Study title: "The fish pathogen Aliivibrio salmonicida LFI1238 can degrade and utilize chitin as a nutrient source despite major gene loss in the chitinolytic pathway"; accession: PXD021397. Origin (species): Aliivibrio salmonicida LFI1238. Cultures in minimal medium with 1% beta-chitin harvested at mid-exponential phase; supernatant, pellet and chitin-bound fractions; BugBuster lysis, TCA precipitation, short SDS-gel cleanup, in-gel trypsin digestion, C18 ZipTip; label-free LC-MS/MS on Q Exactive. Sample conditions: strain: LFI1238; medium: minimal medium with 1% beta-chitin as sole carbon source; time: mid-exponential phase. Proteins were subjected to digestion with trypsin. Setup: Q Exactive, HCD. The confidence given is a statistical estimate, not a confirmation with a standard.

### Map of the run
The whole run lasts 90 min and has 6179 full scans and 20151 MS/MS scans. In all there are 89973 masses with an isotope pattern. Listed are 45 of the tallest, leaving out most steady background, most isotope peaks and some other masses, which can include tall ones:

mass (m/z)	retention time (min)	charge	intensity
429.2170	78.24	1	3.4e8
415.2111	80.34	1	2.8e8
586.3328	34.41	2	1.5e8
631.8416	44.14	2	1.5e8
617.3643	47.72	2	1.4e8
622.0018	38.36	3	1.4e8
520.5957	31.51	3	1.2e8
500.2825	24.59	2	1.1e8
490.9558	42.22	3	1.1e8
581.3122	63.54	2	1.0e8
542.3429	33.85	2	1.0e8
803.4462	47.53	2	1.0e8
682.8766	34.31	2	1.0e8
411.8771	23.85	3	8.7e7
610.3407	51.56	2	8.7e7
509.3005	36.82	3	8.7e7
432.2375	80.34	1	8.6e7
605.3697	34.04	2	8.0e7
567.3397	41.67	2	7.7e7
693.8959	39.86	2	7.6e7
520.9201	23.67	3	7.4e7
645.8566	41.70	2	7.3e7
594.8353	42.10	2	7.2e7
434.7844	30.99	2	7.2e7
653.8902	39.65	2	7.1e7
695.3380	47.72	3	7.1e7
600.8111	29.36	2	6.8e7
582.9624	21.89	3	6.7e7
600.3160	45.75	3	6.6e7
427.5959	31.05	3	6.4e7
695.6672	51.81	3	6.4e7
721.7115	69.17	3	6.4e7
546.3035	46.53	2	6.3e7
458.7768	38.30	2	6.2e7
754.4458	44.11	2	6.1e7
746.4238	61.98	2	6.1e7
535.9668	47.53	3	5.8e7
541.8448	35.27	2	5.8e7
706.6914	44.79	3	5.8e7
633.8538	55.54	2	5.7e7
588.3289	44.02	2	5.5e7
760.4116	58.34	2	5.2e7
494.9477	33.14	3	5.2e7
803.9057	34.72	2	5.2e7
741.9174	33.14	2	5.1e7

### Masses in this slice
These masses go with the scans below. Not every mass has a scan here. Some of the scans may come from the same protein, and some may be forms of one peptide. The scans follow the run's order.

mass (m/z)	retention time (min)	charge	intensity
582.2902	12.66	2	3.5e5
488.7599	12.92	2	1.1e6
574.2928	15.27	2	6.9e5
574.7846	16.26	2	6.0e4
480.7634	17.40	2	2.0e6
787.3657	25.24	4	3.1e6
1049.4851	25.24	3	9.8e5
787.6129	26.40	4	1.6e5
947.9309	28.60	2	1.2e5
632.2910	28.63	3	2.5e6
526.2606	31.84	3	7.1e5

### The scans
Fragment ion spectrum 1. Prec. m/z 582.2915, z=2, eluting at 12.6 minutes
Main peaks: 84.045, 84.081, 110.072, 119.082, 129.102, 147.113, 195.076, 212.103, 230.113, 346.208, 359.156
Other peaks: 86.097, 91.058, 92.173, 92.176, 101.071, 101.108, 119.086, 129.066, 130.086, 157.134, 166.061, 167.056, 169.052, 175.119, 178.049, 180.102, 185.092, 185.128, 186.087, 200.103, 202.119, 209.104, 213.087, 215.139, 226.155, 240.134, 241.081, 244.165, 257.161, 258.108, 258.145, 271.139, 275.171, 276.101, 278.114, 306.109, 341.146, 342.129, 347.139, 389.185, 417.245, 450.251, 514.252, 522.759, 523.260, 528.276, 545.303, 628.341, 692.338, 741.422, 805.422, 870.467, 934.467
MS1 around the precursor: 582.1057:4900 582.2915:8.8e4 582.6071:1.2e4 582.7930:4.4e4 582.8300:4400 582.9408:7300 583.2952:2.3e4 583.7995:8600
Proposed peptide: TQELM[+15.9949]QAAQK (99%)
From: Chaperone protein DnaK (dnaK, B6EKA1)
Identified fragments: {"immonium E-H2O": 84.045, "immonium K-NH3": 84.081, "immonium L/I": 86.097, "immonium Q": 101.071, "immonium K": 101.108, "y(1)-H2O": 129.102, "y(1)-NH3": 130.086, "y(1)": 147.113, "internal QA": 200.103, "a(2)": 202.119, "b(2)-H2O": 212.103, "b(2)-NH3": 213.087, "b(2)": 230.113, "y(2)-H2O": 257.161, "internal QE": 258.108, "y(2)-NH3": 258.145, "internal QAA": 271.139, "y(2)": 275.171, "internal M[+15.9949]Q": 276.101, "b(3)-H2O": 341.146, "b(3)-NH3": 342.129, "y(3)": 346.208, "internal M[+15.9949]QA": 347.139, "b(3)": 359.156, "internal LM[+15.9949]Q": 389.185, "y(4)": 417.245, "y(9)-H2O++": 522.759, "y(5)-NH3": 528.276, "y(5)": 545.303, "y(6)-CH4SO": 628.341, "y(6)": 692.338, "y(7)-CH4SO": 741.422, "y(7)": 805.422, "y(8)-CH4SO": 870.467, "y(8)": 934.467}

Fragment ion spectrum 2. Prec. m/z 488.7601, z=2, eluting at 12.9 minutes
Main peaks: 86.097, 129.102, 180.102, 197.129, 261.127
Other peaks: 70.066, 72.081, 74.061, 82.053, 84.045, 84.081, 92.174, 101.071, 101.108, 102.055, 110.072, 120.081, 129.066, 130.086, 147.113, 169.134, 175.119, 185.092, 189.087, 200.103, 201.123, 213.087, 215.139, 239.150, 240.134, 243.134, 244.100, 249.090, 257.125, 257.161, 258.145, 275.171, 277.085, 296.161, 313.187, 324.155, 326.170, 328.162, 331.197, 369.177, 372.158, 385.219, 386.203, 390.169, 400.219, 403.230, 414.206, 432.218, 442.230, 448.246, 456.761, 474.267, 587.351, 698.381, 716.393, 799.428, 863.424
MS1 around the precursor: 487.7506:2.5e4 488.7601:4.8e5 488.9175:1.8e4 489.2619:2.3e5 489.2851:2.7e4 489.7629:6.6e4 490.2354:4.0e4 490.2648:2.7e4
Proposed peptide: LM[+15.9949]EIAQQK (99%)
From: Chaperone protein DnaK (dnaK, B6EKA1)
Identified fragments: {"immonium E-H2O": 84.045, "immonium K-NH3": 84.081, "immonium L/I": 86.097, "immonium Q": 101.071, "immonium K": 101.108, "immonium E": 102.055, "y(1)-H2O": 129.102, "y(1)-NH3": 130.086, "y(1)": 147.113, "b(2)-CH4SO": 197.129, "internal AQ": 200.103, "internal EI-CO": 215.139, "internal EI": 243.134, "internal M[+15.9949]E-CO": 249.090, "internal QQ": 257.125, "y(2)-H2O": 257.161, "y(2)-NH3": 258.145, "b(2)": 261.127, "y(2)": 275.171, "internal M[+15.9949]E": 277.085, "internal IAQ": 313.187, "b(3)-CH4SO": 326.170, "internal AQQ": 328.162, "b(3)-H2O": 372.158, "y(3)-H2O": 385.219, "y(3)-NH3": 386.203, "b(3)": 390.169, "y(7)-CH4SO++": 400.219, "y(3)": 403.230, "y(7)++": 432.218, "internal EIAQ": 442.230, "precursor-CH4SO++": 456.761, "y(4)": 474.267, "y(5)": 587.351, "y(6)-H2O": 698.381, "y(6)": 716.393, "y(7)-CH4SO": 799.428, "y(7)": 863.424}

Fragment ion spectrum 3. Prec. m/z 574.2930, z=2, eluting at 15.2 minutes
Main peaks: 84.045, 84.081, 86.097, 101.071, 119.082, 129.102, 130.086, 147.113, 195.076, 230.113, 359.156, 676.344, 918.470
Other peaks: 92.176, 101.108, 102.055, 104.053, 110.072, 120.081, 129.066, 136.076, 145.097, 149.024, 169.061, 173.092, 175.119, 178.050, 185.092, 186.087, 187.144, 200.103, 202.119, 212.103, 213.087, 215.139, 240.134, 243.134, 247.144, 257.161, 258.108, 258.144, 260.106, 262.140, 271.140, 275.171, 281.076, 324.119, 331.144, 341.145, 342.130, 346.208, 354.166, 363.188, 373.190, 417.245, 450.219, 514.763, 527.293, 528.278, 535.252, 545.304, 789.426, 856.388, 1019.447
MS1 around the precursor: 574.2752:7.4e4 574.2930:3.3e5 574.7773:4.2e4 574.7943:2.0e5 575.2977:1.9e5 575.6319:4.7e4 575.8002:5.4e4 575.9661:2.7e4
Compared with scan 1, this peptide measures about 16.00 Da lighter. The peaks in common include scan 1's b(2), b(3), y(1), y(2), y(3), y(4) and y(5). Shifted by that mass: scan 1's y(6) to 676.344, y(7) to 789.426, y(8) to 918.470.
Proposed peptide: TQELMQAAQK (99%)
From: Chaperone protein DnaK (dnaK, B6EKA1)
Identified fragments: {"immonium E-H2O": 84.045, "immonium K-NH3": 84.081, "immonium L/I": 86.097, "immonium Q": 101.071, "immonium K": 101.108, "immonium E": 102.055, "immonium M": 104.053, "y(1)-H2O": 129.102, "y(1)-NH3": 130.086, "y(1)": 147.113, "internal QA": 200.103, "a(2)": 202.119, "b(2)-H2O": 212.103, "b(2)-NH3": 213.087, "internal EL-CO": 215.139, "b(2)": 230.113, "internal EL": 243.134, "y(2)-H2O": 257.161, "internal QE": 258.108, "y(2)-NH3": 258.144, "internal MQ": 260.106, "internal QAA": 271.140, "y(2)": 275.171, "internal MQA": 331.144, "b(3)-H2O": 341.145, "b(3)-NH3": 342.130, "y(3)": 346.208, "b(3)": 359.156, "internal LMQ": 373.190, "y(4)": 417.245, "y(9)-H2O++": 514.763, "y(5)-NH3": 528.278, "y(5)": 545.304, "y(6)": 676.344, "y(7)": 789.426, "b(8)-NH3": 856.388, "y(8)": 918.470}

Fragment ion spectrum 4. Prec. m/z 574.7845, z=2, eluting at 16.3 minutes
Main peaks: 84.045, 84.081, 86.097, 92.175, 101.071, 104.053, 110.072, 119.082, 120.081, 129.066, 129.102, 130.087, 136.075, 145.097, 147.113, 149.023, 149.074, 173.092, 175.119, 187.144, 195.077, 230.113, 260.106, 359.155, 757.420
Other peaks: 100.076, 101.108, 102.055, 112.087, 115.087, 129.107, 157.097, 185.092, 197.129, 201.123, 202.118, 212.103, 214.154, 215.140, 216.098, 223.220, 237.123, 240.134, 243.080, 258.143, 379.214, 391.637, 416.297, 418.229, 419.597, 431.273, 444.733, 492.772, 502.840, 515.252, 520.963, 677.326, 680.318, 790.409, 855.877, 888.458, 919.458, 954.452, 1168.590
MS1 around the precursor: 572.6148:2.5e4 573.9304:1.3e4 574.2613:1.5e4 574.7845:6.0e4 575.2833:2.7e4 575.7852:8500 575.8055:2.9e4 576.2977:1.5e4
Relative to scan 3, the neutral mass is about 0.98 Da heavier. Recurring here: that scan's b(2), b(3) and y(1). Moved by the same mass: that scan's y(4) to 418.229, y(6) to 677.326, y(7) to 790.409, y(8) to 919.458.
Proposed peptide: TQELMQAAQ[+0.9840]K (90%)
From: Chaperone protein DnaK (dnaK, B6EKA1)
Identified fragments: {"immonium E-H2O": 84.045, "immonium K-NH3": 84.081, "immonium L/I": 86.097, "immonium Q": 101.071, "immonium K": 101.108, "immonium E": 102.055, "immonium M": 104.053, "y(1)-H2O": 129.102, "y(1)-NH3": 130.087, "y(1)": 147.113, "a(2)": 202.118, "b(2)-H2O": 212.103, "b(2)": 230.113, "y(2)-H2O": 258.143, "b(3)": 359.155, "y(4)": 418.229, "y(9)-H2O++": 515.252, "y(6)": 677.326, "y(7)": 790.409, "y(8)": 919.458}

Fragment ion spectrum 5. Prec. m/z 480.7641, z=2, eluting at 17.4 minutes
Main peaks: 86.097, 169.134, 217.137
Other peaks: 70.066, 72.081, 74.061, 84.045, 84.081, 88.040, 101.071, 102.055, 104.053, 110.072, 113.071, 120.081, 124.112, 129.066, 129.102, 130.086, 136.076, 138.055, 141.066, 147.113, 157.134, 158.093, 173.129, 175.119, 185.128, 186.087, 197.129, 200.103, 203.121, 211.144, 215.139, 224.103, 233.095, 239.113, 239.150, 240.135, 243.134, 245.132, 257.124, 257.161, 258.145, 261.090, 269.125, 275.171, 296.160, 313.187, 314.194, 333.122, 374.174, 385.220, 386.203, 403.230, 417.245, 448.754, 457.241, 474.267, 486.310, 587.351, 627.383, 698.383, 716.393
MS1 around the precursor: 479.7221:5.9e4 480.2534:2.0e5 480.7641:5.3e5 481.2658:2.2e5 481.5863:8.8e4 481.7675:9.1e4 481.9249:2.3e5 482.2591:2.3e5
Against scan 2, the neutral mass is about 15.99 Da lighter. Recurring here: scan 2's y(1), y(2), y(3), y(4), y(5) and y(6). Moved by the same mass: that scan's b(2) to 245.132, b(3) to 374.174.
Proposed peptide: LMEIAQQK (99%)
From: Chaperone protein DnaK (dnaK, B6EKA1)
Identified fragments: {"immonium E-H2O": 84.045, "immonium K-NH3": 84.081, "immonium L/I": 86.097, "immonium Q": 101.071, "immonium E": 102.055, "immonium M": 104.053, "y(1)-H2O": 129.102, "y(1)-NH3": 130.086, "y(1)": 147.113, "internal IA-CO": 157.134, "internal IA": 185.128, "internal AQ": 200.103, "internal EI-CO": 215.139, "a(2)": 217.137, "internal ME-CO": 233.095, "internal EI": 243.134, "b(2)": 245.132, "internal QQ": 257.124, "y(2)-H2O": 257.161, "y(2)-NH3": 258.145, "internal ME": 261.090, "y(2)": 275.171, "internal IAQ": 313.187, "b(3)": 374.174, "y(3)-H2O": 385.220, "y(3)-NH3": 386.203, "y(3)": 403.230, "y(4)-NH3": 457.241, "y(4)": 474.267, "y(5)": 587.351, "y(6)-H2O": 698.383, "y(6)": 716.393}

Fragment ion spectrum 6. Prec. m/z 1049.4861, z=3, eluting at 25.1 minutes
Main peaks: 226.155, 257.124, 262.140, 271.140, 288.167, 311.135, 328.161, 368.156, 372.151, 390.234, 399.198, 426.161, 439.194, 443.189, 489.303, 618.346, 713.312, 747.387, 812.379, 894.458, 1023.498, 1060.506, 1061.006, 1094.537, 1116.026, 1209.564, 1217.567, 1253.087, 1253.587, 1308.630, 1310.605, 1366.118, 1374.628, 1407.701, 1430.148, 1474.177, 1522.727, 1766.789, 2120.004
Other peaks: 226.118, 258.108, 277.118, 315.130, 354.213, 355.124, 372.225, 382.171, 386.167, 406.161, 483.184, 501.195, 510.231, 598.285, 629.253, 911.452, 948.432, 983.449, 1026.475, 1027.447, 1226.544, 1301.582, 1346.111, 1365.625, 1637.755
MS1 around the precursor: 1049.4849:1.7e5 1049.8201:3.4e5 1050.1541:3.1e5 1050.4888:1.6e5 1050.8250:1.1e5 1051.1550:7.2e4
Proposed peptide: AQAQGADAGEQPKQEDDVVDAEFEEVKDK (99%)
From: Chaperone protein DnaK (dnaK, B6EKA1)
Identified fragments: {"internal QP": 226.118, "internal PK": 226.155, "internal AQG": 257.124, "internal EQ": 258.108, "y(2)": 262.140, "b(3)": 271.140, "internal EF": 277.118, "internal GEQ": 315.130, "internal QAQ": 328.161, "internal QPK": 354.213, "internal QGAD": 372.151, "y(3)-H2O": 372.225, "b(4)-NH3": 382.171, "internal AGEQ": 386.167, "y(3)": 390.234, "b(4)": 399.198, "internal EFE": 406.161, "b(5)-NH3": 439.194, "y(4)": 489.303, "b(6)-NH3": 510.231, "internal PKQED": 598.285, "y(5)": 618.346, "internal PKQEDD": 713.312, "y(6)": 747.387, "y(7)": 894.458, "y(8)": 1023.498, "b(11)": 1027.447, "y(18)++": 1060.506, "y(18)++ isotope": 1061.006, "y(9)": 1094.537, "y(19)-NH3++": 1116.026, "y(10)": 1209.564, "y(21)++": 1217.567, "y(22)++": 1253.087, "y(22)++ isotope": 1253.587, "y(23)-H2O++": 1301.582, "y(11)": 1308.630, "y(23)++": 1310.605, "y(24)++": 1346.111, "y(25)-H2O++": 1365.625, "y(25)-NH3++": 1366.118, "y(25)++": 1374.628, "y(12)": 1407.701, "y(26)-NH3++": 1430.148, "y(27)++": 1474.177, "y(13)": 1522.727, "y(14)": 1637.755, "y(15)": 1766.789, "y(18)": 2120.004}

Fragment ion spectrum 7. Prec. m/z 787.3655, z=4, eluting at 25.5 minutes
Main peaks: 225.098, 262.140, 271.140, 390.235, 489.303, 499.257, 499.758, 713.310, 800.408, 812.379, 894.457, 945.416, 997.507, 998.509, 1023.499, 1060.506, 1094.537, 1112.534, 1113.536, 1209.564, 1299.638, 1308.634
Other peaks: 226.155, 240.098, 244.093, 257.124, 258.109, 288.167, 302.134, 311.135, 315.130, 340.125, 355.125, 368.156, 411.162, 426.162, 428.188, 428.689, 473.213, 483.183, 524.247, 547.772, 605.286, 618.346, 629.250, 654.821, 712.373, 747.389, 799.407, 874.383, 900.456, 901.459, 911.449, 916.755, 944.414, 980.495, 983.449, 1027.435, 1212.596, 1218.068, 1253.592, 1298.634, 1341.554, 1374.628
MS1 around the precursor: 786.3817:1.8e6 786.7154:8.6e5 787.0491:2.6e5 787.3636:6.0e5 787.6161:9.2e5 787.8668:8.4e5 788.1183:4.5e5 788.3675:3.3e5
The same neutral mass as scan 6, at another charge and at about the same time. The peaks in common include that scan's y(6), y(7), y(8), y(9), y(10), y(11), y(18)++ and y(25)++.
Proposed peptide: AQAQGADAGEQPKQEDDVVDAEFEEVKDK (99%)
From: Chaperone protein DnaK (dnaK, B6EKA1)
Identified fragments: {"internal GAD": 244.093, "internal AQG": 257.124, "internal ADA": 258.109, "y(2)": 262.140, "b(3)": 271.140, "internal GEQ": 315.130, "y(3)": 390.235, "y(4)": 489.303, "y(9)++": 547.772, "y(10)++": 605.286, "y(5)": 618.346, "y(11)++": 654.821, "internal PKQEDD": 713.310, "y(6)": 747.389, "y(7)": 894.457, "y(25)+++": 916.755, "y(8)": 1023.499, "y(18)++": 1060.506, "y(9)": 1094.537, "y(10)": 1209.564, "y(11)": 1308.634, "y(25)++": 1374.628}

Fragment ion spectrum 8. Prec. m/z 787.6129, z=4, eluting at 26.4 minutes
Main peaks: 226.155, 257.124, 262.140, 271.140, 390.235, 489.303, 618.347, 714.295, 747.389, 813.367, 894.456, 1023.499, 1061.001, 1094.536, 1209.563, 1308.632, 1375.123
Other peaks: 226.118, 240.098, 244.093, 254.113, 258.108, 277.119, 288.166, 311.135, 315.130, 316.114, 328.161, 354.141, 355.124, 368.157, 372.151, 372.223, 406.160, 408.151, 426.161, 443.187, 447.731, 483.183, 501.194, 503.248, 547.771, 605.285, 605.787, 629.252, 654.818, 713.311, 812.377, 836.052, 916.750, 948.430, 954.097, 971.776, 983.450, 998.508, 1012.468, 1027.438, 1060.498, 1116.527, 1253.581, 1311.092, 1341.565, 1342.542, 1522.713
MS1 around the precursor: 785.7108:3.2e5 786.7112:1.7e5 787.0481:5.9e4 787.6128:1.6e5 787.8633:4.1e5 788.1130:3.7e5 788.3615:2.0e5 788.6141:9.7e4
Against scan 6, this peptide measures about 0.99 Da heavier. The peaks in common include scan 6's y(5), y(6), y(7), y(8), y(9), y(10), y(11) and y(13). Moved by the same mass, divided by the ion's charge: that scan's y(18)++ to 1061.001, y(22)++ to 1253.581, y(23)++ to 1311.092, y(25)++ to 1375.123.
Proposed peptide: AQAQGADAGEQPKQ[+0.9840]EDDVVDAEFEEVKDK (95%)
From: Chaperone protein DnaK (dnaK, B6EKA1)
Identified fragments: {"internal QP": 226.118, "internal PK": 226.155, "internal EQ-H2O": 240.098, "internal GAD": 244.093, "b(3)-NH3": 254.113, "internal AQG": 257.124, "internal EQ": 258.108, "y(2)": 262.140, "b(3)": 271.140, "internal EF": 277.119, "internal GEQ": 315.130, "internal DAE": 316.114, "internal QAQ": 328.161, "internal QGAD": 372.151, "y(3)-H2O": 372.223, "y(3)": 390.235, "internal EFE": 406.160, "y(7)++": 447.731, "y(4)": 489.303, "y(8)-H2O++": 503.248, "y(9)++": 547.771, "y(10)++": 605.285, "y(10)++ isotope": 605.787, "y(5)": 618.347, "y(11)++": 654.818, "internal PKQ[+0.9840]EDD": 714.295, "y(6)": 747.389, "y(21)+++": 812.377, "y(22)+++": 836.052, "y(7)": 894.456, "y(16)++": 948.430, "y(27)+++": 983.450, "y(17)++": 1012.468, "y(8)": 1023.499, "b(11)": 1027.438, "y(18)++": 1061.001, "y(9)": 1094.536, "y(10)": 1209.563, "y(22)++": 1253.581, "y(11)": 1308.632, "y(23)++": 1311.092, "y(25)++": 1375.123, "y(13)": 1522.713}

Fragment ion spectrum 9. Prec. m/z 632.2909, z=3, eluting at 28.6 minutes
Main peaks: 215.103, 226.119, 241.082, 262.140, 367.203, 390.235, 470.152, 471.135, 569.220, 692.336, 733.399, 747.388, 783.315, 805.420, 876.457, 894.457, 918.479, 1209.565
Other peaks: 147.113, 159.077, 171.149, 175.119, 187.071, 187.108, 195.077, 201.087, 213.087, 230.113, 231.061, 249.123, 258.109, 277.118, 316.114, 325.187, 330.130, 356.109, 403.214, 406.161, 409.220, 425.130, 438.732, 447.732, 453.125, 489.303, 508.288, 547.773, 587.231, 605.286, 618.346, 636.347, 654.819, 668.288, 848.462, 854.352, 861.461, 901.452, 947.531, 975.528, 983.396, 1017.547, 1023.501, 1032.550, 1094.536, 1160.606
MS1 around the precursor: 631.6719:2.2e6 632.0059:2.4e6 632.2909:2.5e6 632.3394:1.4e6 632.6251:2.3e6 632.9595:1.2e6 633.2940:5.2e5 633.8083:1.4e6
Against scan 7, this peptide measures about 1251.58 Da lighter. Shared peaks include that scan's y(6), y(7), y(8), y(9), y(9)++, y(10), y(10)++ and y(11)++.
Proposed peptide: QEDDVVDAEFEEVKDK (99%)
From: Chaperone protein DnaK (dnaK, B6EKA1)
Identified fragments: {"y(1)": 147.113, "internal DA-CO": 159.077, "internal DA": 187.071, "y(3)-NH3++": 187.108, "internal AE": 201.087, "internal DV": 215.103, "a(2)": 230.113, "internal DD": 231.061, "b(2)-NH3": 241.082, "internal EF-CO": 249.123, "b(2)": 258.109, "y(2)": 262.140, "internal EF": 277.118, "internal DAE": 316.114, "internal DDV": 330.130, "b(3)-NH3": 356.109, "y(3)": 390.235, "internal EFE": 406.161, "y(7)++": 447.732, "b(4)-H2O": 470.152, "b(4)-NH3": 471.135, "y(4)": 489.303, "y(9)++": 547.773, "b(5)-H2O": 569.220, "b(5)": 587.231, "y(10)++": 605.286, "y(5)": 618.346, "y(11)++": 654.819, "b(6)-H2O": 668.288, "y(6)": 747.388, "b(7)-H2O": 783.315, "b(8)-H2O": 854.352, "y(7)": 894.457, "b(9)-H2O": 983.396, "y(8)": 1023.501, "y(9)": 1094.536, "y(10)": 1209.565}
Probably co-isolated: RTYGVDLAVGQPQVAYR, 3+, precursor 631.67. Ions: y(1) 175.119, y(3) 409.220, y(4) 508.288, y(5) 636.347, b(6) 692.336, y(6) 733.399, b(7) 805.420, y(7) 861.461, b(8) 876.457, y(8) 918.479, b(9) 975.528, y(9) 1017.547, b(10) 1032.550, b(11) 1160.606

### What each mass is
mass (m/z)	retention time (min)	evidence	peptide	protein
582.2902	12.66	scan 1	TQELM[+15.9949]QAAQK	dnaK
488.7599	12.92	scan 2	LM[+15.9949]EIAQQK	dnaK
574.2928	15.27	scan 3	TQELMQAAQK	dnaK
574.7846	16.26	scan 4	TQELMQAAQ[+0.9840]K	dnaK
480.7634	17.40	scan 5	LMEIAQQK	dnaK
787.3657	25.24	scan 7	AQAQGADAGEQPKQEDDVVDAEFEEVKDK	dnaK
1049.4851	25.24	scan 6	AQAQGADAGEQPKQEDDVVDAEFEEVKDK	dnaK
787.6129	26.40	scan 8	AQAQGADAGEQPKQ[+0.9840]EDDVVDAEFEEVKDK	dnaK
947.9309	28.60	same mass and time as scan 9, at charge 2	QEDDVVDAEFEEVKDK	dnaK
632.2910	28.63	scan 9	QEDDVVDAEFEEVKDK	dnaK
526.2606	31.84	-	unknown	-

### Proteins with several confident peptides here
- Scans 1, 2, 3, 4, 5, 6, 7, 8 and 9: 4 peptides of Chaperone protein DnaK (dnaK, B6EKA1). These scans cover residues 587-633 of its 633 residues.